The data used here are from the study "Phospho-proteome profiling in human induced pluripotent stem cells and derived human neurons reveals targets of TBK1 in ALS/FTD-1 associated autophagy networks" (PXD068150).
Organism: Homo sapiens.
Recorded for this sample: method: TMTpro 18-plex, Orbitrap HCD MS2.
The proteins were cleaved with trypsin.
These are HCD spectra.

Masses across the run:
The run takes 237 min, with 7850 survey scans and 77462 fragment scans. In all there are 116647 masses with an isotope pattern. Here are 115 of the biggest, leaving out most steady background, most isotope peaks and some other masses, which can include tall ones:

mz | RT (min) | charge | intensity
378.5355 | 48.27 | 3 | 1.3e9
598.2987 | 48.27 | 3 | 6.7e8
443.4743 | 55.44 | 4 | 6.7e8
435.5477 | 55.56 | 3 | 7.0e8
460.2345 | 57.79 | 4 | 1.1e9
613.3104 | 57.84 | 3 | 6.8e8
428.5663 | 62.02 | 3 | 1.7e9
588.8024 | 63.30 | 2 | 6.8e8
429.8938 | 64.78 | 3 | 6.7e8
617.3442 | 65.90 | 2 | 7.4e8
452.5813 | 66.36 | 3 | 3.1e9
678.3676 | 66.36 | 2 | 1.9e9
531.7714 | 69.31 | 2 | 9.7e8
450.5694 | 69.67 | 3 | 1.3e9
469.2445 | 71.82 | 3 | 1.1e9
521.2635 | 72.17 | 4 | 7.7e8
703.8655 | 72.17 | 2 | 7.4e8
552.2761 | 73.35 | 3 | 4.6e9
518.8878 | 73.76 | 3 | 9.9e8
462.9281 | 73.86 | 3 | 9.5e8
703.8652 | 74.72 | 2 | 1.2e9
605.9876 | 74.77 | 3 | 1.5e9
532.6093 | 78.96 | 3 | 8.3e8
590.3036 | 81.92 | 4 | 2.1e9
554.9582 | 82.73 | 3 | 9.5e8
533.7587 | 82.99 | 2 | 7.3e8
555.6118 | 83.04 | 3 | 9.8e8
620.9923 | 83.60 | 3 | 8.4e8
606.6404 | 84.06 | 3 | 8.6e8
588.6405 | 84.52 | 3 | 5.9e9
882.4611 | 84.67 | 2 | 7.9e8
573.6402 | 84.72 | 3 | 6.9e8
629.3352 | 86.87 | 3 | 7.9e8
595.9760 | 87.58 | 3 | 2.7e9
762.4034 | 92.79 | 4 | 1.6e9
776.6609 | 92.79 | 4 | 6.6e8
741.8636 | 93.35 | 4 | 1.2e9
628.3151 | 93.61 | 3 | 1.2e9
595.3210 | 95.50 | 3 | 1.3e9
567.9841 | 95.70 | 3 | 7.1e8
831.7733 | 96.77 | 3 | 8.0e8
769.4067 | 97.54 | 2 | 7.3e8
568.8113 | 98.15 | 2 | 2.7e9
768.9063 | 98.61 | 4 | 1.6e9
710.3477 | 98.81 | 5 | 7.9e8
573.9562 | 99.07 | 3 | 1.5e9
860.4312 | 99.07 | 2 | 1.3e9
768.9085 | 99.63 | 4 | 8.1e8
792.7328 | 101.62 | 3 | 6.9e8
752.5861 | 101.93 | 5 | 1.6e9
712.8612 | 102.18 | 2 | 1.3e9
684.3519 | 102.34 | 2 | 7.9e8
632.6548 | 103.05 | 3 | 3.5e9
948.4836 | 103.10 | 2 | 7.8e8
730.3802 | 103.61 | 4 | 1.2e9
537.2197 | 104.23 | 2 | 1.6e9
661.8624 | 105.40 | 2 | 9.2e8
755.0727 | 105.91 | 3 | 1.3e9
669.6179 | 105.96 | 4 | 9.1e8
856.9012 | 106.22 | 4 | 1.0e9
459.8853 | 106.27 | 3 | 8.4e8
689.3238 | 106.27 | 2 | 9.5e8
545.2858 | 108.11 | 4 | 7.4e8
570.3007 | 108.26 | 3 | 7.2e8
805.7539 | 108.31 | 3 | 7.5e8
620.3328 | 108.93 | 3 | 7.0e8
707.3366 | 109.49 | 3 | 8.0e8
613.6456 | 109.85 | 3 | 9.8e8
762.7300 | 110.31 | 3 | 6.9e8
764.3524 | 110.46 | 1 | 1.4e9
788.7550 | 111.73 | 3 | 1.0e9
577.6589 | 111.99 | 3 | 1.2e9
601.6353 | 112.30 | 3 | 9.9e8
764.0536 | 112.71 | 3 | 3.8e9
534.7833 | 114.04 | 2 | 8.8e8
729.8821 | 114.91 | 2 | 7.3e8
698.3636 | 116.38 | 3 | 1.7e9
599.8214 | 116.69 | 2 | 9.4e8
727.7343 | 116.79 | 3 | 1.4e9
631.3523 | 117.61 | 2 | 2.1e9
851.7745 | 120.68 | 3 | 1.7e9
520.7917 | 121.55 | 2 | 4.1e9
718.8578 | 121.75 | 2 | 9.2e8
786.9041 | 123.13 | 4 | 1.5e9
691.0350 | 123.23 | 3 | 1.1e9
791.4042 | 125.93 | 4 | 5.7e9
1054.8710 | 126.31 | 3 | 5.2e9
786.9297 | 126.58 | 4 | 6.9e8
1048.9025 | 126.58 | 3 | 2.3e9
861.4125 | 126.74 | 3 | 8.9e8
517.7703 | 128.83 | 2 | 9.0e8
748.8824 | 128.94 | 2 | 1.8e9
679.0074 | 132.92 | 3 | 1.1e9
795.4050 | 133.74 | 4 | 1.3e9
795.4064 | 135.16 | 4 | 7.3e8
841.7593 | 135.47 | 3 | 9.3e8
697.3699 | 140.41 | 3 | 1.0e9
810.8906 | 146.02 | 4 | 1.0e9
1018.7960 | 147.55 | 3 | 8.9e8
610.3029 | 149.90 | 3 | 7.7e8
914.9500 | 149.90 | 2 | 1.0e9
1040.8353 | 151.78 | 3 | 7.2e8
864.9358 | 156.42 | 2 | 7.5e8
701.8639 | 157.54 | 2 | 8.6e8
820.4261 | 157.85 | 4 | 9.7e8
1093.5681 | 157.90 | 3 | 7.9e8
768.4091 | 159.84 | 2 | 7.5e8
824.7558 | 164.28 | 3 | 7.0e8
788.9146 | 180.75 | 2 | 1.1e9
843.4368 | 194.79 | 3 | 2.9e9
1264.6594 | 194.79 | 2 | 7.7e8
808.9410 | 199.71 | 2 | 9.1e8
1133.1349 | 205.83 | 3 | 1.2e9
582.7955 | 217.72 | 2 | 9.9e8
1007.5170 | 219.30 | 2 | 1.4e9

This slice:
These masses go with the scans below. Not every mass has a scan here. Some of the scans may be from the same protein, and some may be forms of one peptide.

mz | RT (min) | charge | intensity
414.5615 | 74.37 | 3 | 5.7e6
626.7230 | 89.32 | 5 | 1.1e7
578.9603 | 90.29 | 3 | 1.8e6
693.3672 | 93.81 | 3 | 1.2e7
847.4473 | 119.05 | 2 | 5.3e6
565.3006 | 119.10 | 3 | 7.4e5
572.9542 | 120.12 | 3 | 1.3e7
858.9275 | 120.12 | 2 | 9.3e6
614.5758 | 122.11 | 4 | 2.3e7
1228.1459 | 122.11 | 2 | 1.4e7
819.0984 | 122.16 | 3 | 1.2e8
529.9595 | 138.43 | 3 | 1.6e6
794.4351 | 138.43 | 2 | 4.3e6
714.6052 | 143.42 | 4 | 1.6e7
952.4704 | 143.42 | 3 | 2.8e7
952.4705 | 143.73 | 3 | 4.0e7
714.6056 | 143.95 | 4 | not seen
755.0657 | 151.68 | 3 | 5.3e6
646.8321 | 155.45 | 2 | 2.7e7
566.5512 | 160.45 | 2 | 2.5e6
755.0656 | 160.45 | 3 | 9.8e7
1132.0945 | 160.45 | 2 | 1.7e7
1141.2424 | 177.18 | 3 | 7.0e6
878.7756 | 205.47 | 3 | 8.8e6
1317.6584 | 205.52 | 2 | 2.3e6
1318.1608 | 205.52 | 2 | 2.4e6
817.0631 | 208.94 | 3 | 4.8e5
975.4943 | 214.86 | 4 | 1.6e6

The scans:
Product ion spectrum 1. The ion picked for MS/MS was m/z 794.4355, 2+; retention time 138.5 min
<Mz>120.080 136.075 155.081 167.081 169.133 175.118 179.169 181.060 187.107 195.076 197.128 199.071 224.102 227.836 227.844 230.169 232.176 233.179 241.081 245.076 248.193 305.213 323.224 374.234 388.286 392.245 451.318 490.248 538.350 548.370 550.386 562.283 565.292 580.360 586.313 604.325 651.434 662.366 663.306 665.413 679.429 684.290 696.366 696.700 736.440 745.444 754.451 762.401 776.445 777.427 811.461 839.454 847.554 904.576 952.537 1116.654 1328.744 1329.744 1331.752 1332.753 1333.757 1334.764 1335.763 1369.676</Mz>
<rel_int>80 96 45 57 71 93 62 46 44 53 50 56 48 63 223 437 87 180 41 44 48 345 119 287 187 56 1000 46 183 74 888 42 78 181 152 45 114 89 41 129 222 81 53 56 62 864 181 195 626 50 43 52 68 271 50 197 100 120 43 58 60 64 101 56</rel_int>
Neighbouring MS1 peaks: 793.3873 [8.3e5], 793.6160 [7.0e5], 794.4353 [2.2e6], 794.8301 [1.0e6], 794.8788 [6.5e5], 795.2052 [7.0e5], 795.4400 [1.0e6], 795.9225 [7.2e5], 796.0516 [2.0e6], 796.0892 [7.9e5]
Peak annotations: 451.318 is y1 +K[TMTpro]; 538.350 is y2 +S; 651.434 is y3 +L; 847.554 is y5 +PV; 904.576 is y6 +G; 1116.654 is y8 +PD; 684.290 is b3 +[TMTpro]-S[Phospho]PD; 586.313 is b3-H3PO4; 839.454 is b6-H3PO4; 952.537 is b7-H3PO4; 745.444 is precursor-H3PO4++; 305.213 is intact tag
Best match: [TMTpro]-S[Phospho]PDGPVLSK[TMTpro]
Confidence in the match: 0.99

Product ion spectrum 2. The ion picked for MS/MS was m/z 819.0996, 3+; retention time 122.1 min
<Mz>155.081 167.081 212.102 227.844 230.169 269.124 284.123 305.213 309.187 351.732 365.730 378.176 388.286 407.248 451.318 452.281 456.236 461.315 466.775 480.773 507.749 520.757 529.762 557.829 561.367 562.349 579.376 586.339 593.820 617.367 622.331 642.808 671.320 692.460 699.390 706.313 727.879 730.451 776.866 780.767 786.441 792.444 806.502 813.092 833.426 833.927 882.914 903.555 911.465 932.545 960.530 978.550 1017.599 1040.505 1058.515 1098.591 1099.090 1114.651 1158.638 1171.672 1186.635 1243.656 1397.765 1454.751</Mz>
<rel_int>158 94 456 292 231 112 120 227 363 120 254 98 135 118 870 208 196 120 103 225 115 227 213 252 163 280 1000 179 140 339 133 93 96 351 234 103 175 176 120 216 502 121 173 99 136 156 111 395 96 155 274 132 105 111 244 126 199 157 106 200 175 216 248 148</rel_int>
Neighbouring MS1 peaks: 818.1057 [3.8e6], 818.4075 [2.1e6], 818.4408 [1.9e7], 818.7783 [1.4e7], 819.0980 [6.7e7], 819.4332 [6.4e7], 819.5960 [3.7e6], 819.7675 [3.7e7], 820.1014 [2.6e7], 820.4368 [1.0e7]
Peak annotations: 451.318 is y1 +K[TMTpro]; 579.376 is y2 +Q; 692.460 is y3 +I; 806.502 is y4 +N; 903.555 is y5 +P; 452.281 is y5++; 1017.599 is y7 +GG; 1114.651 is y8 +P; 557.829 is y8++; 1171.672 is y9 +G; 586.339 is y9++; 1397.765 is y11 +PE; 699.390 is y11++; 461.315 is b1 +[TMTpro]-R; 1058.515 is b6; 529.762 is b6++; 642.808 is b8++ +PE; 671.320 is b9++ +G; 776.866 is b12++ +PGG; 561.367 is y2-H2O; 562.349 is y2-NH3; 617.367 is b3-H3PO4; 309.187 is b3-H3PO4++; 730.451 is b4-H3PO4; 365.730 is b4-H3PO4++; 911.465 is b5-H2O; 456.236 is b5-H2O++; 1040.505 is b6-H2O; 480.773 is b6-H3PO4++; 520.757 is b6-H2O++; 1186.635 is b8-H3PO4; 593.820 is b8-H3PO4++; 1243.656 is b9-H3PO4; 622.331 is b9-H3PO4++; 1454.751 is b12-H3PO4; 727.879 is b12-H3PO4++; 833.426 is b14-H3PO4++; 786.441 is precursor-H3PO4+++; 813.092 is precursor-H2O+++; 155.081 is int. GP; 212.102 is int. PN; 269.124 is int. GPN; 284.123 is int. PEG; 305.213 is intact tag; 833.927 is b14-H3PO4++ 13C
Best match: [TMTpro]-RSS[Phospho]ITEPEGPGGPNIQK[TMTpro]
Confidence in the match: 0.80
Other contenders: [TMTpro]-RS[Phospho]SITEPEGPGGPNIQK[TMTpro] (confidence 0.20)

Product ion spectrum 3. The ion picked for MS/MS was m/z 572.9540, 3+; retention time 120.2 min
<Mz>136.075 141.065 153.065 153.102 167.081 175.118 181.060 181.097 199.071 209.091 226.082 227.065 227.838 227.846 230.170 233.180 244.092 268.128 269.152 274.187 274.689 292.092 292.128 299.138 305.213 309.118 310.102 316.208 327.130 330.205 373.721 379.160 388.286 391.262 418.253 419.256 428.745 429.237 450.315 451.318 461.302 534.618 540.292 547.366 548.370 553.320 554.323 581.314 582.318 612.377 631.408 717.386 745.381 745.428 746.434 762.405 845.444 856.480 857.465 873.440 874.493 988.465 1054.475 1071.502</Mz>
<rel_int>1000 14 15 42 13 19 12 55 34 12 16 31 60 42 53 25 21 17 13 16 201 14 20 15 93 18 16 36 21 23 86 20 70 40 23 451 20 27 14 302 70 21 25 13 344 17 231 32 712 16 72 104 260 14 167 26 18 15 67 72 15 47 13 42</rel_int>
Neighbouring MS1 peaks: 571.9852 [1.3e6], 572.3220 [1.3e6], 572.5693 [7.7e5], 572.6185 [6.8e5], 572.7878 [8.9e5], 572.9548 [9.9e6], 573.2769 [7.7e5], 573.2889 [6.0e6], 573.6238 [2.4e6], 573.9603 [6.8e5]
Peak annotations: 451.318 is y1 +K[TMTpro]; 548.370 is y2 +P; 274.689 is y2++; 419.256 is b1 +[TMTpro]-N; 582.318 is b2 +Y; 745.381 is b3 +Y; 873.440 is b4 +Q; 988.465 is b5 +D; 631.408 is y3-H3PO4; 316.208 is y3-H3PO4++; 746.434 is y4-H3PO4; 373.721 is y4-H3PO4++; 874.493 is y5-H3PO4; 1071.502 is b6-H3PO4; 391.262 is a1; 554.323 is a2; 717.386 is a3; 845.444 is a4; 540.292 is precursor-H3PO4+++; 244.092 is int. QD; 292.128 is int. YQ; 299.138 is int. YY-CO; 327.130 is int. YY; 136.075 is Y immonium; 305.213 is intact tag
Best match: [TMTpro]-NYYQDT[Phospho]PK[TMTpro]
Confidence in the match: 0.99

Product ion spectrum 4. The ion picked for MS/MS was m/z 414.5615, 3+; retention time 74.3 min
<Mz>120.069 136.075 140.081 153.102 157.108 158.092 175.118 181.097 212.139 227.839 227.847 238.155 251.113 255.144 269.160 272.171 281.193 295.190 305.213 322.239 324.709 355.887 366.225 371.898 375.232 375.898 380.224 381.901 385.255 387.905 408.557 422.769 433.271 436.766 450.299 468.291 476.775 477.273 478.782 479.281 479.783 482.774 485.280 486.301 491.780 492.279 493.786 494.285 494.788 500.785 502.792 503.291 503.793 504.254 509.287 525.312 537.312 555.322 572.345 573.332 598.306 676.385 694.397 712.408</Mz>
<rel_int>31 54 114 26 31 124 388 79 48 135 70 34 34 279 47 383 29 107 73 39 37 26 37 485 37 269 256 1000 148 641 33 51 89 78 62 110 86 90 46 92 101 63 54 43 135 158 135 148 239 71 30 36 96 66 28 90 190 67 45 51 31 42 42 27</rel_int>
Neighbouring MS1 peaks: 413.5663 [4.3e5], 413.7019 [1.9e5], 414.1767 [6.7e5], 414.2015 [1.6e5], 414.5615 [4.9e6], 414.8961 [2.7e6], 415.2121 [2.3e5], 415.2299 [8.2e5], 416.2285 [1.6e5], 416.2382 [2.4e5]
Peak annotations: 175.118 is y1 +R; 272.171 is y2 +P; 385.255 is y3 +L; 486.301 is y4 +T; 433.271 is b1 +[TMTpro]-Q; 295.190 is b2++ +R; 157.108 is y1-H2O; 158.092 is y1-NH3; 255.144 is y2-NH3; 468.291 is y4-H2O; 555.322 is y5-H3PO4; 572.345 is b2-NH3; 380.224 is b4-H3PO4++; 436.766 is b5-H3PO4++; 381.901 is precursor-H3PO4+++; 408.557 is precursor-H2O+++; 305.213 is intact tag
Best match: [TMTpro]-QRS[Phospho]TLPR
Confidence in the match: 0.80
Other contenders: [TMTpro]-QRST[Phospho]LPR (confidence 0.20)

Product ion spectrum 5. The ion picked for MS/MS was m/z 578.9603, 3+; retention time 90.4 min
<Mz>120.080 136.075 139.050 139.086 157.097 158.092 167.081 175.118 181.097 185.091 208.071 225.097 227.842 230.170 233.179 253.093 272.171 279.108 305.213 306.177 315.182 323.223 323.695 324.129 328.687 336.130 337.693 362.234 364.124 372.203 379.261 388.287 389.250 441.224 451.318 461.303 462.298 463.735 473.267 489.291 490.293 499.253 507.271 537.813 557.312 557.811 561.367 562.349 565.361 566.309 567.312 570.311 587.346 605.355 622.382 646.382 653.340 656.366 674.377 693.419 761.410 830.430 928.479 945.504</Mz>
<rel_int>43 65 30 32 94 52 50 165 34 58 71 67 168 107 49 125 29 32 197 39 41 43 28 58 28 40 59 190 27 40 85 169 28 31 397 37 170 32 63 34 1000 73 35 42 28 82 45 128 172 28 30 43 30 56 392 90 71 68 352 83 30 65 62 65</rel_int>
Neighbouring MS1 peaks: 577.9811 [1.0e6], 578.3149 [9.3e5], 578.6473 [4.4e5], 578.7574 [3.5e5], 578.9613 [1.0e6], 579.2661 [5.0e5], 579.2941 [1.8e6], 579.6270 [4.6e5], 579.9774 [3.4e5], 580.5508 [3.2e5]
Peak annotations: 451.318 is y1 +K[TMTpro]; 565.361 is y2 +N; 622.382 is y3 +G; 693.419 is y4 +A; 362.234 is b1 +[TMTpro]-G; 490.293 is b2 +Q; 587.346 is b3 +P; 674.377 is b4 +S; 761.410 is b5 +S; 605.355 is y3-NH3; 473.267 is b2-NH3; 656.366 is b4-H2O; 830.430 is b6-H3PO4; 462.298 is a2; 646.382 is a4; 157.097 is int. PS-CO; 167.081 is int. PS-H2O; 185.091 is int. PS; 305.213 is intact tag
Best match: [TMTpro]-GQPSSS[Phospho]NAGNK[TMTpro]
Confidence in the match: 0.85
Other contenders: [TMTpro]-GQPSS[Phospho]SNAGNK[TMTpro] (confidence 0.10)

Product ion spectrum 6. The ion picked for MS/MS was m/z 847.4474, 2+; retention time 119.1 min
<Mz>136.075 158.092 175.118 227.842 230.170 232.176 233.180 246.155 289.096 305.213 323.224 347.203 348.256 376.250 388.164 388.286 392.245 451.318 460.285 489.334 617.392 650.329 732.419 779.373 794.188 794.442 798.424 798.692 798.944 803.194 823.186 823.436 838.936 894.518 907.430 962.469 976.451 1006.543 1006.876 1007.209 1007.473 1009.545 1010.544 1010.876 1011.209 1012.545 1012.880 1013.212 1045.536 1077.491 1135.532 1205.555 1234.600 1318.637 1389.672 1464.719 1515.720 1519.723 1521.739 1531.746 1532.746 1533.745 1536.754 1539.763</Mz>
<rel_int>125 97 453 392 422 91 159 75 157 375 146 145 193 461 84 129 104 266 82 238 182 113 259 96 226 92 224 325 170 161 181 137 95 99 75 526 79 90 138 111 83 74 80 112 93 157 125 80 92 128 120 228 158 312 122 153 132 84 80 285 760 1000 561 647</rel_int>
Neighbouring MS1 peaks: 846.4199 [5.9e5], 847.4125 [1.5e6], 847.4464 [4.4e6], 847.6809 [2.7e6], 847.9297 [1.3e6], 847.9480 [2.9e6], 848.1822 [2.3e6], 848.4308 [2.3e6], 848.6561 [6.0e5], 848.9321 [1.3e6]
Peak annotations: 175.118 is y1 +R; 246.155 is y2 +A; 347.203 is y3 +T; 460.285 is y4 +I; 962.469 is y8; 1077.491 is y9 +D; 1205.555 is y10 +Q; 1318.637 is y11 +I; 376.250 is b1 +[TMTpro]-A; 489.334 is b2 +I; 617.392 is b3 +Q; 732.419 is b4 +D; 1007.473 is b6 +DC[Carbamidomethyl]; 1135.532 is b7 +Q; 1234.600 is b8 +V; 158.092 is y1-NH3; 348.256 is a1; 838.936 is precursor-NH3++; 388.164 is int. C[Carbamidomethyl]QV; 305.213 is intact tag
Best match: [TMTpro]-AIQDDC[Carbamidomethyl]QVITAR
Confidence in the match: 0.99

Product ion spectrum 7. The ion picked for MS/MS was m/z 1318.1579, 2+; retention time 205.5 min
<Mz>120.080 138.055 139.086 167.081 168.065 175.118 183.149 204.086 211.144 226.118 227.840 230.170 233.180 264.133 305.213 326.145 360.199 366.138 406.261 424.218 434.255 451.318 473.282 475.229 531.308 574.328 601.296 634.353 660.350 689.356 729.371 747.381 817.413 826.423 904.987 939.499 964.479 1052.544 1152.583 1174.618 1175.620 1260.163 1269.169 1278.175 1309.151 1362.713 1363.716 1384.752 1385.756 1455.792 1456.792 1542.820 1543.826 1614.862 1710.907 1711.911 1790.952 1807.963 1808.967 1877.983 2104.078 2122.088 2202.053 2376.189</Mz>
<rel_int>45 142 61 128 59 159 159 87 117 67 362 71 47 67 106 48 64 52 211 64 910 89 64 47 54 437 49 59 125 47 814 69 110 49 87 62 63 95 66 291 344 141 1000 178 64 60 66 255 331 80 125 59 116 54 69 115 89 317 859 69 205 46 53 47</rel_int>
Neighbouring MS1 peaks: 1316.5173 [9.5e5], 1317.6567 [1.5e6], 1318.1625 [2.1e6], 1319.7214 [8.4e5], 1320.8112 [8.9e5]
Peak annotations: 175.118 is y1 +R; 360.199 is y3 +GQ; 473.282 is y4 +I; 574.328 is y5 +T; 689.356 is y6 +D; 817.413 is y8 +GA; 964.479 is y9 +F; 1174.618 is y11 +PL; 1384.752 is y13 +PI; 1455.792 is y14 +A; 1542.820 is y15 +S; 1710.907 is y17 +PA; 1807.963 is y18 +P; 434.255 is b1 +[TMTpro]-E; 531.308 is b2 +P; 660.350 is b3 +E; 1790.952 is y18-NH3; 729.371 is b4-H3PO4; 826.423 is b5-H3PO4; 1152.583 is b9-H3PO4; 1362.713 is b11-H3PO4; 406.261 is a1; 1309.151 is precursor-NH3++; 183.149 is int. PI-CO; 211.144 is int. PI; 424.218 is int. PPASA; 601.296 is int. PLFGAD; 120.080 is F immonium; 305.213 is intact tag; 1175.620 is y11 13C; 1363.716 is b11-H3PO4 13C; 1385.756 is y13 13C; 1456.792 is y14 13C; 1543.826 is y15 13C; 1711.911 is y17 13C; 1808.967 is y18 13C
Best match: [TMTpro]-EPES[Phospho]PPASAPIPLFGADTIGQR as its M+1 isotope
Confidence in the match: 0.99

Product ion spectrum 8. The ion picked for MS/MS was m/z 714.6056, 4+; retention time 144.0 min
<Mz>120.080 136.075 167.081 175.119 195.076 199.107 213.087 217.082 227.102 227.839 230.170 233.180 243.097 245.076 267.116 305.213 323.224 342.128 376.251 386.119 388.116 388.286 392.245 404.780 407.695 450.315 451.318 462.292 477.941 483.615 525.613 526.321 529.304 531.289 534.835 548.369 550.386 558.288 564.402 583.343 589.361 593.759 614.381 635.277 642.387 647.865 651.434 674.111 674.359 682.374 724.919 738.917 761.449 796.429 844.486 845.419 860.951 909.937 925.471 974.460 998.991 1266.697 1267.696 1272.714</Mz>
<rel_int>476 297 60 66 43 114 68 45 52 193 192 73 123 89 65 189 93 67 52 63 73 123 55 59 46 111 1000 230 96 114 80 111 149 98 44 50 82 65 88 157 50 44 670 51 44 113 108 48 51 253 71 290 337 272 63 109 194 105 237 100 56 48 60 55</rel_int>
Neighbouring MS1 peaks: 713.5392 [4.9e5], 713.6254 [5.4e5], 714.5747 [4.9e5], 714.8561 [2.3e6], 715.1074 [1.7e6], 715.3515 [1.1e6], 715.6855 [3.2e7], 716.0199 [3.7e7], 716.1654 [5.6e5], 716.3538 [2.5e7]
Peak annotations: 451.318 is y1 +K[TMTpro]; 614.381 is y2 +Y; 761.449 is y3 +F; 376.251 is b1 +[TMTpro]-A; 404.780 is b2++ +K[TMTpro]; 462.292 is b3++ +D; 526.321 is b4++ +Q; 583.343 is b5++ +N; 647.865 is b6++ +E; 845.419 is b9++ +S[Phospho]LD; 909.937 is b10++ +E; 974.460 is b11++ +E; 844.486 is y4-CH4SO; 682.374 is b7-H3PO4++; 738.917 is b8-H3PO4++; 796.429 is b9-H3PO4++; 860.951 is b10-H3PO4++; 925.471 is b11-H3PO4++; 998.991 is b12-H3PO4++; 217.082 is int. DE-CO; 245.076 is int. DE; 120.080 is F immonium; 136.075 is Y immonium; 305.213 is intact tag
Best match: [TMTpro]-AK[TMTpro]DQNES[Phospho]LDEEM[Oxidation]FYK[TMTpro]
Confidence in the match: 0.99

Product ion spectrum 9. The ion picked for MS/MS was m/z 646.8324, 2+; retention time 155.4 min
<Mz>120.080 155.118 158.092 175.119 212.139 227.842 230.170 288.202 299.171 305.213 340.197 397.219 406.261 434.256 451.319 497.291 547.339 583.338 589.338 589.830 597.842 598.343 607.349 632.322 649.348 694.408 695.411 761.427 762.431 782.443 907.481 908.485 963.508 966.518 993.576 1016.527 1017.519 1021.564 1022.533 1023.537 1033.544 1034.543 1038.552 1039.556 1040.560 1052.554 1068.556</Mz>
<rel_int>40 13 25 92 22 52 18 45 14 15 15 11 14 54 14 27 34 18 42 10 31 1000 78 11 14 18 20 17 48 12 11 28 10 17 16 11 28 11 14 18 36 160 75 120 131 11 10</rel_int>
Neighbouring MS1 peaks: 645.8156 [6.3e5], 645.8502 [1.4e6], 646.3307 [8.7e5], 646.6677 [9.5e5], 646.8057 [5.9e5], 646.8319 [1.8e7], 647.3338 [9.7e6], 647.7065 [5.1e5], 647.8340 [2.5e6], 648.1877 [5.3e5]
Peak annotations: 175.119 is y1 +R; 288.202 is y2 +L; 434.256 is b1 +[TMTpro]-E; 547.339 is b2 +I; 694.408 is b3 +F; 158.092 is y1-NH3; 761.427 is y7-H3PO4; 907.481 is b6-H3PO4; 406.261 is a1; 597.842 is precursor-H3PO4++; 120.080 is F immonium; 305.213 is intact tag
Best match: [TMTpro]-EIFS[Phospho]GSLR
Confidence in the match: 0.50
Other contenders: [TMTpro]-EIFSGS[Phospho]LR (confidence 0.50)

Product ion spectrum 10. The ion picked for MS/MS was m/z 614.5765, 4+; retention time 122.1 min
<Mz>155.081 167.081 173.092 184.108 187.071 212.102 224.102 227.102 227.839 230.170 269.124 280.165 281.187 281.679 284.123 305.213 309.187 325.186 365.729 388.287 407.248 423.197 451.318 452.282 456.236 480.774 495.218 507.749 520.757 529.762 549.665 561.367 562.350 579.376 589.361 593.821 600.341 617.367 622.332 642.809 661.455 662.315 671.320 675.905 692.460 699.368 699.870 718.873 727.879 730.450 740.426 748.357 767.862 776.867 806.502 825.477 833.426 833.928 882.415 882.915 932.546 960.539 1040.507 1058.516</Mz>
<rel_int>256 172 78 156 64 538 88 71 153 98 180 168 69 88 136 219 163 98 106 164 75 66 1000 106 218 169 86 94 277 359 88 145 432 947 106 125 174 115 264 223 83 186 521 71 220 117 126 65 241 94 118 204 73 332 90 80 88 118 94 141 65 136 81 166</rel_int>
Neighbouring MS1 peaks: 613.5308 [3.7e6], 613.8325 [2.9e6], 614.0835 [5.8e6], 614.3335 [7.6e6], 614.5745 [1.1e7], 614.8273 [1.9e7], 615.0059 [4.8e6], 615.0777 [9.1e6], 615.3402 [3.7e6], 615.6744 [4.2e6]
Peak annotations: 451.318 is y1 +K[TMTpro]; 579.376 is y2 +Q; 692.460 is y3 +I; 806.502 is y4 +N; 452.282 is y5++ +P; 1058.516 is b6; 529.762 is b6++; 642.809 is b8++ +PE; 671.320 is b9++ +G; 748.357 is b11++ +PG; 776.867 is b12++ +G; 882.415 is b14++ +PN; 561.367 is y2-H2O; 562.350 is y2-NH3; 281.679 is y2-NH3++; 617.367 is b3-H3PO4; 309.187 is b3-H3PO4++; 730.450 is b4-H3PO4; 365.729 is b4-H3PO4++; 456.236 is b5-H2O++; 960.539 is b6-H3PO4; 1040.507 is b6-H2O; 480.774 is b6-H3PO4++; 520.757 is b6-H2O++; 593.821 is b8-H3PO4++; 622.332 is b9-H3PO4++; 662.315 is b9-H2O++; 699.368 is b11-H3PO4++; 727.879 is b12-H3PO4++; 767.862 is b12-H2O++; 833.426 is b14-H3PO4++; 155.081 is int. GP; 184.108 is int. PN-CO; 187.071 is int. EG; 212.102 is int. PN; 227.102 is int. EP; 269.124 is int. GPN; 284.123 is int. PEG; 325.186 is int. PNI; 423.197 is int. PGGPN; 495.218 is int. PEGPGG; 305.213 is intact tag; 699.870 is b11-H3PO4++ 13C; 833.928 is b14-H3PO4++ 13C; 882.915 is b14++ 13C
Best match: [TMTpro]-RSS[Phospho]ITEPEGPGGPNIQK[TMTpro]
Confidence in the match: 0.60
Other contenders: [TMTpro]-RS[Phospho]SITEPEGPGGPNIQK[TMTpro] (confidence 0.35)

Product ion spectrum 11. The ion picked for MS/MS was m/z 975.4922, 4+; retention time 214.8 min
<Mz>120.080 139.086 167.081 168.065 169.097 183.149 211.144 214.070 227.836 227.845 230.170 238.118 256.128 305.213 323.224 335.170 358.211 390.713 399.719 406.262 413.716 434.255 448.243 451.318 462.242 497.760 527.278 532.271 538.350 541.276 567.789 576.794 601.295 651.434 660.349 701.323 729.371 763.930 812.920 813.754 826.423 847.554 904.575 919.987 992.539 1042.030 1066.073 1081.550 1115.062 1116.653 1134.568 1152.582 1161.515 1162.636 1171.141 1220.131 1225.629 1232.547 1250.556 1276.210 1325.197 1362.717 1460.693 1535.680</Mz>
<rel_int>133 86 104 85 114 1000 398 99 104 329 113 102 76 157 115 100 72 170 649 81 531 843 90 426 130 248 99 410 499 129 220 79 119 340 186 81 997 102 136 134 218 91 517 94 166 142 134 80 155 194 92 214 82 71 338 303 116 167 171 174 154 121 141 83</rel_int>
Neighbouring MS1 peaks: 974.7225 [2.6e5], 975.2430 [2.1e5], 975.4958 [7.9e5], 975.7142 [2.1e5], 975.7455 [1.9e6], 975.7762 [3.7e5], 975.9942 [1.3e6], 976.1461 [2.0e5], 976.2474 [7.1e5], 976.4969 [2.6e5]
Against scan 1, the neutral mass is about 2311.08 Da heavier. Recurring here: scan 1's y1, y2, y3, y5, y6 and y8.
Peak annotations: 451.318 is y1 +K[TMTpro]; 538.350 is y2 +S; 651.434 is y3 +L; 847.554 is y5 +PV; 904.575 is y6 +G; 1116.653 is y8 +PD; 812.920 is y12++; 919.987 is y14++ +TI; 1115.062 is y18++; 1220.131 is y20++ +PL; 813.754 is y20+++; 1325.197 is y22++ +PI; 434.255 is b1 +[TMTpro]-E; 660.349 is b3 +PE; 1250.556 is b9; 1460.693 is b11 +PI; 763.930 is y12-H3PO4++; 1066.073 is y18-H3PO4++; 1171.141 is y20-H3PO4++; 1276.210 is y22-H3PO4++; 729.371 is b4-H3PO4; 826.423 is b5-H3PO4; 1081.550 is b8-H3PO4; 1161.515 is b8-H2O; 1152.582 is b9-H3PO4; 1232.547 is b9-H2O; 1362.717 is b11-H3PO4; 406.262 is a1; 169.097 is int. PA; 183.149 is int. PI-CO; 211.144 is int. PI; 238.118 is int. PAS-H2O; 256.128 is int. PAS; 358.211 is int. PLF; 601.295 is int. PLFGAD; 120.080 is F immonium; 305.213 is intact tag
Best match: [TMTpro]-EPES[Phospho]PPASAPIPLFGADTIGQRS[Phospho]PDGPVLSK[TMTpro]
Confidence in the match: 0.99

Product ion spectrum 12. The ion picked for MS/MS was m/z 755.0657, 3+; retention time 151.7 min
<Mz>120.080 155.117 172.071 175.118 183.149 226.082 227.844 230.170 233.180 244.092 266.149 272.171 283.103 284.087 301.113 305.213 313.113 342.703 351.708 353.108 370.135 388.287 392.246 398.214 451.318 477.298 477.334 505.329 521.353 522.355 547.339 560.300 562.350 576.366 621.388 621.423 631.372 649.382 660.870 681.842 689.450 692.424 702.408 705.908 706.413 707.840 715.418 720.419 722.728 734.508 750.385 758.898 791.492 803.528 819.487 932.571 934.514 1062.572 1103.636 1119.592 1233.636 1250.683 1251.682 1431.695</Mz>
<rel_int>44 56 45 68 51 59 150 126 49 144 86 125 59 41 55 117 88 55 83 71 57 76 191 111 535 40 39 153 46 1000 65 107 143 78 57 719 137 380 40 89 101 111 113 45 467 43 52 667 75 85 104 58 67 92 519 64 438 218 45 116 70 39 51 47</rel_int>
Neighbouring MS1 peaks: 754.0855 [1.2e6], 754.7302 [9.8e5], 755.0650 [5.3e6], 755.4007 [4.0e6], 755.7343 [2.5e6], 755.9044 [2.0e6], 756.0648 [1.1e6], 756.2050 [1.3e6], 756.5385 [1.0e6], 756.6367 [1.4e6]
Peak annotations: 451.318 is y1 +K[TMTpro]; 522.355 is y2 +A; 621.423 is y3 +V; 734.508 is y4 +I; 392.246 is b1 +[TMTpro]-S; 505.329 is b2 +I; 562.350 is b3 +G; 649.382 is b4 +S; 720.419 is b5 +A; 819.487 is b6 +V; 934.514 is b7 +D; 1062.572 is b8 +Q; 1119.592 is b9 +G; 1233.636 is b10 +N; 803.528 is y5-H3PO4; 932.571 is y6-H3PO4; 1103.636 is y8-H3PO4; 631.372 is b4-H2O; 702.408 is b5-H2O; 1431.695 is b12-H3PO4; 477.334 is a2; 621.388 is a4; 692.424 is a5; 791.492 is a6; 172.071 is int. GN; 244.092 is int. DQ; 301.113 is int. DQG; 305.213 is intact tag
Best match: [TMTpro]-SIGSAVDQGNES[Phospho]IVAK[TMTpro]
Confidence in the match: 0.99

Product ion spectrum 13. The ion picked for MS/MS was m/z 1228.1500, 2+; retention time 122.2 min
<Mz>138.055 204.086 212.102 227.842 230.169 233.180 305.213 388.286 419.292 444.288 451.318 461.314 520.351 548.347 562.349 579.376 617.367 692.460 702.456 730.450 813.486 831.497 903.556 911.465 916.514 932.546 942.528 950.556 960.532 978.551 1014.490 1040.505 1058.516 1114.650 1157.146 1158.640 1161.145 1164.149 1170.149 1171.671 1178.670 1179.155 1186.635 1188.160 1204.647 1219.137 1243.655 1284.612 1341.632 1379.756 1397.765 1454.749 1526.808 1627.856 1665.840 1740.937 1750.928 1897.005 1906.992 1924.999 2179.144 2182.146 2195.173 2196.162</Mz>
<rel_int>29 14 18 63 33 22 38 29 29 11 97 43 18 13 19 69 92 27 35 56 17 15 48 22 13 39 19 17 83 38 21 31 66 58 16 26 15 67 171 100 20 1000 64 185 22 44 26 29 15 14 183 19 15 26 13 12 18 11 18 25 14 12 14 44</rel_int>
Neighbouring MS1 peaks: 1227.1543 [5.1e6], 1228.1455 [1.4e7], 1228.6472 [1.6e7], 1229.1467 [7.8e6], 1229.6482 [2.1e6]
Peak annotations: 451.318 is y1 +K[TMTpro]; 579.376 is y2 +Q; 692.460 is y3 +I; 903.556 is y5 +PN; 1114.650 is y8 +PGG; 1171.671 is y9 +G; 1397.765 is y11 +PE; 1526.808 is y12 +E; 1627.856 is y13 +T; 1740.937 is y14 +I; 461.314 is b1 +[TMTpro]-R; 548.347 is b2 +S; 1058.516 is b6; 1284.612 is b8 +PE; 1341.632 is b9 +G; 562.349 is y2-NH3; 1379.756 is y11-H2O; 1897.005 is y16-H3PO4; 617.367 is b3-H3PO4; 730.450 is b4-H3PO4; 831.497 is b5-H3PO4; 911.465 is b5-H2O; 960.532 is b6-H3PO4; 1040.505 is b6-H2O; 1186.635 is b8-H3PO4; 1243.655 is b9-H3PO4; 1454.749 is b12-H3PO4; 1665.840 is b14-H3PO4; 1906.992 is b16-H3PO4; 520.351 is a2; 1179.155 is precursor-H3PO4++; 1219.137 is precursor-H2O++; 212.102 is int. PN; 305.213 is intact tag
Best match: [TMTpro]-RSS[Phospho]ITEPEGPGGPNIQK[TMTpro]
Confidence in the match: 0.95
Other contenders: [TMTpro]-RS[Phospho]SITEPEGPGGPNIQK[TMTpro] (confidence 0.05)

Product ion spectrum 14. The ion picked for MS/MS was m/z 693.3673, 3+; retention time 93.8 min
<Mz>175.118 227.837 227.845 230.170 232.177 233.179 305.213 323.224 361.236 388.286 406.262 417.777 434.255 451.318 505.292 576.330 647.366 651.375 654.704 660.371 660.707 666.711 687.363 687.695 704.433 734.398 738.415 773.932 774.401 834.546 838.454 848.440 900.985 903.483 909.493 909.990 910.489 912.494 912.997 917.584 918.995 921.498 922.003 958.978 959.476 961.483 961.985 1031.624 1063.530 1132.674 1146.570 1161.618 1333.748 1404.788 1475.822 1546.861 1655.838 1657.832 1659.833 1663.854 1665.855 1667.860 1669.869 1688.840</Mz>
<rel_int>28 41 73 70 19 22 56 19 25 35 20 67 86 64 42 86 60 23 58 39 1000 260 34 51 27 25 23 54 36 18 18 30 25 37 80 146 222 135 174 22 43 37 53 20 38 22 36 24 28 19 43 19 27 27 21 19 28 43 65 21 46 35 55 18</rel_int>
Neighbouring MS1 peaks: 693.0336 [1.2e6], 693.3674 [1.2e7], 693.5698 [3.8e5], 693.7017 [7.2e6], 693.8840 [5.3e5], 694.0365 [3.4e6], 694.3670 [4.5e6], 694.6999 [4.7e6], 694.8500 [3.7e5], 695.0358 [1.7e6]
Peak annotations: 451.318 is y1 +K[TMTpro]; 361.236 is y3++ +NR; 834.546 is y4 +L; 417.777 is y4++; 434.255 is b1 +[TMTpro]-E; 505.292 is b2 +A; 576.330 is b3 +A; 647.366 is b4 +A; 734.398 is b5 +S; 848.440 is b6 +N; 1063.530 is b8 +TN; 704.433 is y3-NH3; 917.584 is y5-H3PO4; 1031.624 is y6-H3PO4; 1132.674 is y7-H3PO4; 1333.748 is y9-H3PO4; 1404.788 is y10-H3PO4; 1475.822 is y11-H3PO4; 738.415 is y11-H3PO4++; 1546.861 is y12-H3PO4; 773.932 is y12-H3PO4++; 1146.570 is b9-H3PO4; 406.262 is a1; 660.707 is precursor-H3PO4+++; 687.363 is precursor-H2O+++; 687.695 is precursor-NH3+++; 305.213 is intact tag
Best match: [TMTpro]-EAAASNTNT[Phospho]LNRK[TMTpro]
Confidence in the match: 0.98

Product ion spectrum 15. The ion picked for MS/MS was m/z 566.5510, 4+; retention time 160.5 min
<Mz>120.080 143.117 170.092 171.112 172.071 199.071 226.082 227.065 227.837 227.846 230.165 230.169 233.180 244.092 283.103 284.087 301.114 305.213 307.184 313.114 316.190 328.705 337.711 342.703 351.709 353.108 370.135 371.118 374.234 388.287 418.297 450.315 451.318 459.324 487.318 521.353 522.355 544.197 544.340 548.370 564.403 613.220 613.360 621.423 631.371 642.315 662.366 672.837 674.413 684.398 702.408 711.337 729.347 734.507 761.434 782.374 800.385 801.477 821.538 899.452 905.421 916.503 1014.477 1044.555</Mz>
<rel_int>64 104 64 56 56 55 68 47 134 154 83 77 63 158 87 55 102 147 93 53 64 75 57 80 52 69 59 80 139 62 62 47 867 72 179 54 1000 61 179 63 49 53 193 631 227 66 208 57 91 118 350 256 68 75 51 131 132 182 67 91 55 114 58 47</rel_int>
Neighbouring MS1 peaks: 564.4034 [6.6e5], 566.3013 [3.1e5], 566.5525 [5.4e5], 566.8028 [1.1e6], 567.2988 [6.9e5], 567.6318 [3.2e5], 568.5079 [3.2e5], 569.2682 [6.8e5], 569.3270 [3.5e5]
Same neutral mass as scan 12, at another charge, but 9 min later. A modification may sit on another residue here, which would move the fragments between the two sites. Shared peaks include that scan's y1, y2, y3 and y4.
Peak annotations: 451.318 is y1 +K[TMTpro]; 522.355 is y2 +A; 621.423 is y3 +V; 734.507 is y4 +I; 821.538 is y5 +S; 642.315 is b3 +[TMTpro]-S[Phospho]IG; 729.347 is b4 +S; 800.385 is b5 +A; 899.452 is b6 +V; 1014.477 is b7 +D; 487.318 is b2-H3PO4; 544.340 is b3-H3PO4; 631.371 is b4-H3PO4; 711.337 is b4-H2O; 702.408 is b5-H3PO4; 782.374 is b5-H2O; 801.477 is b6-H3PO4; 916.503 is b7-H3PO4; 1044.555 is b8-H3PO4; 143.117 is int. IG-CO; 171.112 is int. IG; 172.071 is int. GN; 244.092 is int. DQ; 301.114 is int. DQG; 305.213 is intact tag
Best match: [TMTpro]-S[Phospho]IGSAVDQGNESIVAK[TMTpro]
Confidence in the match: 0.99

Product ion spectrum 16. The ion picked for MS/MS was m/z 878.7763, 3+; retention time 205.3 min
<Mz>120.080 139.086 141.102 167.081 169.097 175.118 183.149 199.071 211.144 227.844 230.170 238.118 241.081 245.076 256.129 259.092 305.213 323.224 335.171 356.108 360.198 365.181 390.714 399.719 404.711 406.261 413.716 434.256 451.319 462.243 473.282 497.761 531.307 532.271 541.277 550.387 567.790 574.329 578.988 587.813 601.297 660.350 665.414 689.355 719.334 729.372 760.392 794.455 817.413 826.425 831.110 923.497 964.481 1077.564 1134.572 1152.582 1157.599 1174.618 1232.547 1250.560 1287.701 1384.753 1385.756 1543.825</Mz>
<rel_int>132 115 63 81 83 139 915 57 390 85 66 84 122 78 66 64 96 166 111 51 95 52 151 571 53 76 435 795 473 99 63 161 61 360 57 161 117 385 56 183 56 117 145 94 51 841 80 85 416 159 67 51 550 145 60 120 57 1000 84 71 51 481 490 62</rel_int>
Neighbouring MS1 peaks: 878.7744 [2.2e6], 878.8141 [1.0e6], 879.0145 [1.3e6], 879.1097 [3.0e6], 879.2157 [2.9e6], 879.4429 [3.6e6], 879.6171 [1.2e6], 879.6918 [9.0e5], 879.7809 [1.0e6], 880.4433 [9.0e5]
Relative to scan 11, this peptide measures about 1264.63 Da lighter. Recurring here: that scan's b1, b3 and b9. Shifted by that mass, divided by the ion's charge: scan 11's y20++ to 587.813 (y11++ here).
Peak annotations: 175.118 is y1 +R; 360.198 is y3 +GQ; 473.282 is y4 +I; 574.329 is y5 +T; 689.355 is y6 +D; 760.392 is y7 +A; 817.413 is y8 +G; 964.481 is y9 +F; 1077.564 is y10 +L; 1174.618 is y11 +P; 587.813 is y11++; 1287.701 is y12 +I; 1384.753 is y13 +P; 434.256 is b1 +[TMTpro]-E; 531.307 is b2 +P; 660.350 is b3 +E; 1250.560 is b9; 1157.599 is y11-NH3; 729.372 is b4-H3PO4; 826.425 is b5-H3PO4; 1152.582 is b9-H3PO4; 1232.547 is b9-H2O; 406.261 is a1; 141.102 is int. PA-CO; 169.097 is int. PA; 183.149 is int. PI-CO; 211.144 is int. PI; 238.118 is int. PAS-H2O; 256.129 is int. PAS; 601.297 is int. PLFGAD; 120.080 is F immonium; 305.213 is intact tag; 1385.756 is y13 13C
Best match: [TMTpro]-EPES[Phospho]PPASAPIPLFGADTIGQR
Confidence in the match: 0.99

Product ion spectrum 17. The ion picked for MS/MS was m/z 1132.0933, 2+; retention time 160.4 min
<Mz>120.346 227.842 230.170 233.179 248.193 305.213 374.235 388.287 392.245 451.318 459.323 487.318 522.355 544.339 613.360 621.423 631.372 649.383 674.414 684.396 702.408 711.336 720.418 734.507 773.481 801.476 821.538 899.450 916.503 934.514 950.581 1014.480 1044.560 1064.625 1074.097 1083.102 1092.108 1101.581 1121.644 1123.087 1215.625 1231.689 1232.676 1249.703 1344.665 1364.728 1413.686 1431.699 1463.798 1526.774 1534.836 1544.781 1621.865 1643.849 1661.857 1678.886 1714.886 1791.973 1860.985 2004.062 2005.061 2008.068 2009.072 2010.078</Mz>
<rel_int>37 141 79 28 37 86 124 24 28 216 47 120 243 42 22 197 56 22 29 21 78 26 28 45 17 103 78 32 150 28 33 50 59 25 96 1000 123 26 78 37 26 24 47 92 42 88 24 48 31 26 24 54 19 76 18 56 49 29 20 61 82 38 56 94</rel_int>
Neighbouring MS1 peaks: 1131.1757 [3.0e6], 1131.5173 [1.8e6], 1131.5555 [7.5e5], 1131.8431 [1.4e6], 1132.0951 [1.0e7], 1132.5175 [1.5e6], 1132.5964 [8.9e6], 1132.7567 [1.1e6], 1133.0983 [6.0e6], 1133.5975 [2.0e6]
Same neutral mass as scan 15, in a different charge state and at about the same time. Recurring here: that scan's b6, b7, y1, y2, y3, y4 and y5.
Peak annotations: 451.318 is y1 +K[TMTpro]; 522.355 is y2 +A; 621.423 is y3 +V; 734.507 is y4 +I; 821.538 is y5 +S; 950.581 is y6 +E; 1064.625 is y7 +N; 1121.644 is y8 +G; 1249.703 is y9 +Q; 1364.728 is y10 +D; 1463.798 is y11 +V; 1534.836 is y12 +A; 1621.865 is y13 +S; 1678.886 is y14 +G; 1791.973 is y15 +I; 899.450 is b6; 1014.480 is b7 +D; 1231.689 is y9-H2O; 1232.676 is y9-NH3; 1661.857 is y14-NH3; 487.318 is b2-H3PO4; 544.339 is b3-H3PO4; 631.372 is b4-H3PO4; 711.336 is b4-H2O; 702.408 is b5-H3PO4; 801.476 is b6-H3PO4; 916.503 is b7-H3PO4; 1044.560 is b8-H3PO4; 1101.581 is b9-H3PO4; 1215.625 is b10-H3PO4; 1344.665 is b11-H3PO4; 1431.699 is b12-H3PO4; 1544.781 is b13-H3PO4; 1643.849 is b14-H3PO4; 1714.886 is b15-H3PO4; 1083.102 is precursor-H3PO4++; 1123.087 is precursor-H2O++; 305.213 is intact tag
Best match: [TMTpro]-S[Phospho]IGSAVDQGNESIVAK[TMTpro]
Confidence in the match: 0.99

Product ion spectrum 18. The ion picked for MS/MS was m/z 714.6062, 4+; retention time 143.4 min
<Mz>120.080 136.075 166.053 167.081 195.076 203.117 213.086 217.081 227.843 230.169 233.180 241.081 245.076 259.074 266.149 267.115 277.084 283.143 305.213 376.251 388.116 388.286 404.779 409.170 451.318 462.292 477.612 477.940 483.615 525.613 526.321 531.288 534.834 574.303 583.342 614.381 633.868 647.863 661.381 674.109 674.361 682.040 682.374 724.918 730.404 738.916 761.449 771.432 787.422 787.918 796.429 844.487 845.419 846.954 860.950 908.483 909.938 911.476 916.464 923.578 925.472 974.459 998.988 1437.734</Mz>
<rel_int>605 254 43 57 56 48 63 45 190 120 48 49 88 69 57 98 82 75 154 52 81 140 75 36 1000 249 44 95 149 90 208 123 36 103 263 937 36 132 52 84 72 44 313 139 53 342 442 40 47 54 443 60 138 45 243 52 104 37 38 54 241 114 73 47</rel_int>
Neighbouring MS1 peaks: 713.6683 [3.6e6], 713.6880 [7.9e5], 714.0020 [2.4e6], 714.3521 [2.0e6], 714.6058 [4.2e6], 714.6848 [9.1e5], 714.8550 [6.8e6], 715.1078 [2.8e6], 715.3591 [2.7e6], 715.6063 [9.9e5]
Same precursor as scan 8. The peaks in common include that scan's b5++, b6++, b9++, b10++, b11++, y1, y2 and y3.
Peak annotations: 451.318 is y1 +K[TMTpro]; 614.381 is y2 +Y; 761.449 is y3 +F; 908.483 is y4 +M[Oxidation]; 376.251 is b1 +[TMTpro]-A; 404.779 is b2++ +K[TMTpro]; 923.578 is b3 +D; 462.292 is b3++; 526.321 is b4++ +Q; 583.342 is b5++ +N; 647.863 is b6++ +E; 845.419 is b9++ +S[Phospho]LD; 909.938 is b10++ +E; 974.459 is b11++ +E; 844.487 is y4-CH4SO; 682.374 is b7-H3PO4++; 738.916 is b8-H3PO4++; 796.429 is b9-H3PO4++; 860.950 is b10-H3PO4++; 925.472 is b11-H3PO4++; 998.988 is b12-H3PO4++; 217.081 is int. DE-CO; 245.076 is int. DE; 259.074 is int. EM[Oxidation]-H2O; 277.084 is int. EM[Oxidation]; 120.080 is F immonium; 136.075 is Y immonium; 305.213 is intact tag
Best match: [TMTpro]-AK[TMTpro]DQNES[Phospho]LDEEM[Oxidation]FYK[TMTpro]
Confidence in the match: 0.99

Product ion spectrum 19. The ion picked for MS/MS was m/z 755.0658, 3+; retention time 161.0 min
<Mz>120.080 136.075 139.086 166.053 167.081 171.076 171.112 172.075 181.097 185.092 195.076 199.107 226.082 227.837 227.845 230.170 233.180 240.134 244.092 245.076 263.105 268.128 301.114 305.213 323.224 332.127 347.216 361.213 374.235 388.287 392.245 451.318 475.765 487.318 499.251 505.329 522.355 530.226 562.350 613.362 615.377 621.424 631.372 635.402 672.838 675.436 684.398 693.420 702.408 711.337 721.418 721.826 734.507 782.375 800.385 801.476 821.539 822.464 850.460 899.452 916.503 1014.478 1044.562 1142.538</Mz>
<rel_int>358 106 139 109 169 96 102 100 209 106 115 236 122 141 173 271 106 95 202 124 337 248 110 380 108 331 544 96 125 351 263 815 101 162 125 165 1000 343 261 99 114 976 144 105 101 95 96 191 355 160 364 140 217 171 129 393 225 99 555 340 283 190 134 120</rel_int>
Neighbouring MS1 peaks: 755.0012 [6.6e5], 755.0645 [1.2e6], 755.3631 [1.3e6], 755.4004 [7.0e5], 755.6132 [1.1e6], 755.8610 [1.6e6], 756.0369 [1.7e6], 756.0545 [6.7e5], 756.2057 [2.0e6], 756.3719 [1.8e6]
The same precursor as scan 12, but 9 min later. A modification may sit on another residue here, which would move the fragments between the two sites. The peaks in common include scan 12's b1, b2, b3, y1, y2, y3 and y4.
Peak annotations: 451.318 is y1 +K[TMTpro]; 522.355 is y2 +A; 621.424 is y3 +V; 734.507 is y4 +I; 821.539 is y5 +S; 392.245 is b1 +[TMTpro]-S; 505.329 is b2 +I; 562.350 is b3 +G; 800.385 is b5 +S[Phospho]A; 899.452 is b6 +V; 1014.478 is b7 +D; 1142.538 is b8 +Q; 487.318 is b2-H2O; 631.372 is b4-H3PO4; 711.337 is b4-H2O; 702.408 is b5-H3PO4; 782.375 is b5-H2O; 801.476 is b6-H3PO4; 916.503 is b7-H3PO4; 1044.562 is b8-H3PO4; 171.112 is int. IG; 244.092 is int. DQ; 301.114 is int. DQG; 305.213 is intact tag
Best match: [TMTpro]-SIGS[Phospho]AVDQGNESIVAK[TMTpro]
Confidence in the match: 0.98

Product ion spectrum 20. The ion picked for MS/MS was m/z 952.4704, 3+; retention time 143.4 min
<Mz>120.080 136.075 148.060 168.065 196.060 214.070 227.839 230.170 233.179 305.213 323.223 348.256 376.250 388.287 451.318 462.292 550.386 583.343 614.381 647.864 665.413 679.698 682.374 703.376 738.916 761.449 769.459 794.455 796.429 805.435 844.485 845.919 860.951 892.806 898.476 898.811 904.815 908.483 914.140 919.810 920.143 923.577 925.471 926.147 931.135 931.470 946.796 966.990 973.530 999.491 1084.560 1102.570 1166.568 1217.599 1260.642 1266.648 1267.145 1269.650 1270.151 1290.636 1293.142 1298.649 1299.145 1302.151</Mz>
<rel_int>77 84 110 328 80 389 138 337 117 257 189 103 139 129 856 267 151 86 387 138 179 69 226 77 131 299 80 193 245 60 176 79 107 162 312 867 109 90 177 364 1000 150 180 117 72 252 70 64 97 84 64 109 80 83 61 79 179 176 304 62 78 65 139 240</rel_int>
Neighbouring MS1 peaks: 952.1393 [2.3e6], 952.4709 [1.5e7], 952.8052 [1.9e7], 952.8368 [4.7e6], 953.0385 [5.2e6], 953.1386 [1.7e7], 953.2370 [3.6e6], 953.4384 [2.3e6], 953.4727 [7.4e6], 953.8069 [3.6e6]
Same neutral mass as scan 8, in a different charge state. Recurring here: scan 8's b1, b3++, b5++, b6++, y1, y2 and y3.
Peak annotations: 451.318 is y1 +K[TMTpro]; 614.381 is y2 +Y; 761.449 is y3 +F; 908.483 is y4 +M[Oxidation]; 1166.568 is y6 +EE; 376.250 is b1 +[TMTpro]-A; 923.577 is b3 +K[TMTpro]D; 462.292 is b3++; 583.343 is b5++ +QN; 647.864 is b6++ +E; 844.485 is y4-CH4SO; 973.530 is y5-CH4SO; 1102.570 is y6-CH4SO; 1217.599 is y7-CH4SO; 682.374 is b7-H3PO4++; 738.916 is b8-H3PO4++; 796.429 is b9-H3PO4++; 860.951 is b10-H3PO4++; 925.471 is b11-H3PO4++; 348.256 is a1; 919.810 is precursor-H3PO4+++; 931.135 is precursor-CH4SO+++; 946.796 is precursor-NH3+++; 120.080 is F immonium; 136.075 is Y immonium; 305.213 is intact tag; 920.143 is precursor-H3PO4+++ 13C
Best match: [TMTpro]-AK[TMTpro]DQNES[Phospho]LDEEM[Oxidation]FYK[TMTpro]
Confidence in the match: 0.99

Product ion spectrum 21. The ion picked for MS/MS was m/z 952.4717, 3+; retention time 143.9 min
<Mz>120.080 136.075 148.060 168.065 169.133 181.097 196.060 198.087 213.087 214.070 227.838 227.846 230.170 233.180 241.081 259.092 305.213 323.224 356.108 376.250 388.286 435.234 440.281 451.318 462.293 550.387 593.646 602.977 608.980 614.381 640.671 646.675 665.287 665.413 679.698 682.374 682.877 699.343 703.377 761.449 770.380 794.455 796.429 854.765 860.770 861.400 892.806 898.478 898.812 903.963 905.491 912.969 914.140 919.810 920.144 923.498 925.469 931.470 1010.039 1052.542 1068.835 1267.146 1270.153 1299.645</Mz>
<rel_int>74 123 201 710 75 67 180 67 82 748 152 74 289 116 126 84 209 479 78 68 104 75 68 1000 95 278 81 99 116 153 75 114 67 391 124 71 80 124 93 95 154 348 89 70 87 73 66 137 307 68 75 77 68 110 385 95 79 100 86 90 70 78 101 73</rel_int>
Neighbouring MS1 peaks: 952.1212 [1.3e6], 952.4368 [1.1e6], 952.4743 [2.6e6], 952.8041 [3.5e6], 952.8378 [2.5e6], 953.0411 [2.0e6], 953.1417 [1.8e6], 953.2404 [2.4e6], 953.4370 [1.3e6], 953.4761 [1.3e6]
Same neutral mass as scan 8, in a different charge state and at about the same time. Shared peaks include that scan's b1, b3++, y1, y2 and y3.
Peak annotations: 451.318 is y1 +K[TMTpro]; 614.381 is y2 +Y; 761.449 is y3 +F; 376.250 is b1 +[TMTpro]-A; 462.293 is b3++ +K[TMTpro]D; 682.374 is b7-H3PO4++; 796.429 is b9-H3PO4++; 925.469 is b11-H3PO4++; 919.810 is precursor-H3PO4+++; 120.080 is F immonium; 136.075 is Y immonium; 305.213 is intact tag; 682.877 is b7-H3PO4++ 13C
Best match: [TMTpro]-AK[TMTpro]DQNES[Phospho]LDEEM[Oxidation]FYK[TMTpro]
Confidence in the match: 0.99

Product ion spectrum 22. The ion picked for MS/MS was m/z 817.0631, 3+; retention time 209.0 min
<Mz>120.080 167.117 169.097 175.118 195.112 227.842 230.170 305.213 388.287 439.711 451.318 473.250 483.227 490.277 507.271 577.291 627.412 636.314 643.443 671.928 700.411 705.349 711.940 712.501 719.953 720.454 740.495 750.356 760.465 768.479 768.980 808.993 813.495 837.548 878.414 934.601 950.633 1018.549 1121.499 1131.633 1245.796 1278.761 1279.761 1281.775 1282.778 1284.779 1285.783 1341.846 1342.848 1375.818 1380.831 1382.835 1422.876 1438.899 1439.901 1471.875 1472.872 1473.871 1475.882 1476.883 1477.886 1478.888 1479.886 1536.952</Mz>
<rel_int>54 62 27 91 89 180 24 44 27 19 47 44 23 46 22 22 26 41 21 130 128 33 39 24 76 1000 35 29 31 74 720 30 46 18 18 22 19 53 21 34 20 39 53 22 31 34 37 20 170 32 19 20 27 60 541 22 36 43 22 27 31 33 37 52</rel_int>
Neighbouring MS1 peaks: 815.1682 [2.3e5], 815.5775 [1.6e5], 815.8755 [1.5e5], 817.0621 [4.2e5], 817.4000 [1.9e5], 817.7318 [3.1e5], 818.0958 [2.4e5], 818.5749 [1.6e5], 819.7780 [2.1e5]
Peak annotations: 175.118 is y1 +R; 577.291 is y5; 705.349 is y6 +Q; 1018.549 is y9 +SLL; 1131.633 is y10 +L; 507.271 is b2 +[TMTpro]-DS; 636.314 is b3 +E; 750.356 is b4 +N; 878.414 is b5 +Q; 1121.499 is b8-H3PO4; 305.213 is intact tag
Best match: [TMTpro]-DSENQSSS[Phospho]VLSLLQSVSER
Confidence in the match: 0.40
Other contenders: [TMTpro]-DSENQSS[Phospho]SVLSLLQSVSER (confidence 0.40); [TMTpro]-DSENQS[Phospho]SSVLSLLQSVSER (confidence 0.05)

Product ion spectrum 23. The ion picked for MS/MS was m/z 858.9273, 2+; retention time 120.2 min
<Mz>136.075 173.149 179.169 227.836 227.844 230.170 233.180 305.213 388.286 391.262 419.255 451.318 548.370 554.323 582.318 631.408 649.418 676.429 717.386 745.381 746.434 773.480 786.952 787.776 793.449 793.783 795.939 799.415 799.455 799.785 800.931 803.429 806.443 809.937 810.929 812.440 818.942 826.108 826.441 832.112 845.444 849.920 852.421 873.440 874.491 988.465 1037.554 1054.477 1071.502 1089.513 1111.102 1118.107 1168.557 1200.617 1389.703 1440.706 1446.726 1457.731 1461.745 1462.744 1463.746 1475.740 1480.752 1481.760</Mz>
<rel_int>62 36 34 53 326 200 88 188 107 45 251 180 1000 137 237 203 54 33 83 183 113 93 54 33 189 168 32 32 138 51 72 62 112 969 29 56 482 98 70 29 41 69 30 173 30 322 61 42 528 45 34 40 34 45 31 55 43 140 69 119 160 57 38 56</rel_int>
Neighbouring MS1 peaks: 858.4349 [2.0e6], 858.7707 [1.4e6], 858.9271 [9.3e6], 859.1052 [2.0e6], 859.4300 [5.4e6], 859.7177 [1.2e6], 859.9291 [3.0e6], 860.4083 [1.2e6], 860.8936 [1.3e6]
Same neutral mass as scan 3, at another charge and at about the same time. Shared peaks include scan 3's b1, b2, b3, b4, b5, y1 and y2.
Peak annotations: 451.318 is y1 +K[TMTpro]; 548.370 is y2 +P; 419.255 is b1 +[TMTpro]-N; 582.318 is b2 +Y; 745.381 is b3 +Y; 873.440 is b4 +Q; 988.465 is b5 +D; 631.408 is y3-H3PO4; 746.434 is y4-H3PO4; 874.491 is y5-H3PO4; 1037.554 is y6-H3PO4; 1200.617 is y7-H3PO4; 1071.502 is b6-H3PO4; 1168.557 is b7-H3PO4; 391.262 is a1; 554.323 is a2; 717.386 is a3; 845.444 is a4; 809.937 is precursor-H3PO4++; 849.920 is precursor-H2O++; 136.075 is Y immonium; 305.213 is intact tag
Best match: [TMTpro]-NYYQDT[Phospho]PK[TMTpro]
Confidence in the match: 0.99

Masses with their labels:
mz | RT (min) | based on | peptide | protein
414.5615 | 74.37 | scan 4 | [TMTpro]-QRS[Phospho]TLPR (site uncertain) | TTC28 (or a close relative)
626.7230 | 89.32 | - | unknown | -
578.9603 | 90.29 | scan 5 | [TMTpro]-GQPSSS[Phospho]NAGNK[TMTpro] (site uncertain) | RACGAP1
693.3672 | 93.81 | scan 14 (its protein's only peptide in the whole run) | [TMTpro]-EAAASNTNT[Phospho]LNRK[TMTpro] | CACNG8 (rests on one peptide)
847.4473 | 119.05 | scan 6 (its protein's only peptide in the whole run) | [TMTpro]-AIQDDC[Carbamidomethyl]QVITAR | VPS51 (rests on one peptide)
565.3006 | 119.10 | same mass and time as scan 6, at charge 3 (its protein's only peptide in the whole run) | [TMTpro]-AIQDDC[Carbamidomethyl]QVITAR | VPS51 (rests on one peptide)
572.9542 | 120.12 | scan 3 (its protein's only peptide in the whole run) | [TMTpro]-NYYQDT[Phospho]PK[TMTpro] | NOP16 (rests on one peptide)
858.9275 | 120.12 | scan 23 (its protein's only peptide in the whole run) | [TMTpro]-NYYQDT[Phospho]PK[TMTpro] | NOP16 (rests on one peptide)
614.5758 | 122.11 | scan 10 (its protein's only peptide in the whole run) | [TMTpro]-RSS[Phospho]ITEPEGPGGPNIQK[TMTpro] (site uncertain) | PPP1R13B (rests on one peptide)
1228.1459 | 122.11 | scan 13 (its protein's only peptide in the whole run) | [TMTpro]-RSS[Phospho]ITEPEGPGGPNIQK[TMTpro] (site uncertain) | PPP1R13B (rests on one peptide)
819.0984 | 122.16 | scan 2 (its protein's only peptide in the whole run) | [TMTpro]-RSS[Phospho]ITEPEGPGGPNIQK[TMTpro] (site uncertain) | PPP1R13B (rests on one peptide)
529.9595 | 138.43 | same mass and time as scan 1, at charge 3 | [TMTpro]-S[Phospho]PDGPVLSK[TMTpro] | TTC28
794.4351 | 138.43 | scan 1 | [TMTpro]-S[Phospho]PDGPVLSK[TMTpro] | TTC28
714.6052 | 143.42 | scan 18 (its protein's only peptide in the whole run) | [TMTpro]-AK[TMTpro]DQNES[Phospho]LDEEM[Oxidation]FYK[TMTpro] | FERMT2 (rests on one peptide)
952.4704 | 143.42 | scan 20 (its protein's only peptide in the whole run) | [TMTpro]-AK[TMTpro]DQNES[Phospho]LDEEM[Oxidation]FYK[TMTpro] | FERMT2 (rests on one peptide)
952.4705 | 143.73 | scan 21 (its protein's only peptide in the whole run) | [TMTpro]-AK[TMTpro]DQNES[Phospho]LDEEM[Oxidation]FYK[TMTpro] | FERMT2 (rests on one peptide)
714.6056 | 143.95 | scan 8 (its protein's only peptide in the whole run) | [TMTpro]-AK[TMTpro]DQNES[Phospho]LDEEM[Oxidation]FYK[TMTpro] | FERMT2 (rests on one peptide)
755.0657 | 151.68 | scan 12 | [TMTpro]-SIGSAVDQGNES[Phospho]IVAK[TMTpro] | RACGAP1
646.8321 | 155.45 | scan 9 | [TMTpro]-EIFS[Phospho]GSLR (site uncertain) | CRYBG3
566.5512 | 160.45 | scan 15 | [TMTpro]-S[Phospho]IGSAVDQGNESIVAK[TMTpro] | RACGAP1
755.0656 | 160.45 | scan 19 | [TMTpro]-SIGS[Phospho]AVDQGNESIVAK[TMTpro] | RACGAP1
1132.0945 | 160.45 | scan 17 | [TMTpro]-S[Phospho]IGSAVDQGNESIVAK[TMTpro] | RACGAP1
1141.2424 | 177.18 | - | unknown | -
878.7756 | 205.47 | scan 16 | [TMTpro]-EPES[Phospho]PPASAPIPLFGADTIGQR | TTC28
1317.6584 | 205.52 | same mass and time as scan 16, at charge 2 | [TMTpro]-EPES[Phospho]PPASAPIPLFGADTIGQR | TTC28
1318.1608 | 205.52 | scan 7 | [TMTpro]-EPES[Phospho]PPASAPIPLFGADTIGQR as its M+1 isotope | TTC28
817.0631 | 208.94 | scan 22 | [TMTpro]-DSENQSSS[Phospho]VLSLLQSVSER (site uncertain) | CRYBG3
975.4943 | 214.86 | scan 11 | [TMTpro]-EPES[Phospho]PPASAPIPLFGADTIGQRS[Phospho]PDGPVLSK[TMTpro] | TTC28

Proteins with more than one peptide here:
- Scans 1, 4, 7, 11 and 16: 4 peptides of Tetratricopeptide repeat protein 28 (TTC28, Q96AY4). These scans cover residues 25-55 and 2032-2038 of its 2481 residues. 1 of the peptides could also come from a close relative.
- Scans 5, 12, 15, 17 and 19: 2 peptides of Rac GTPase-activating protein 1 (RACGAP1, Q9H0H5). These scans cover residues 131-141 and 203-218 of its 632 residues.
- Scans 9 and 22: 2 peptides of Very large A-kinase anchor protein (CRYBG3, Q68DQ2). These scans cover residues 172-179 and 2115-2133 of its 2970 residues.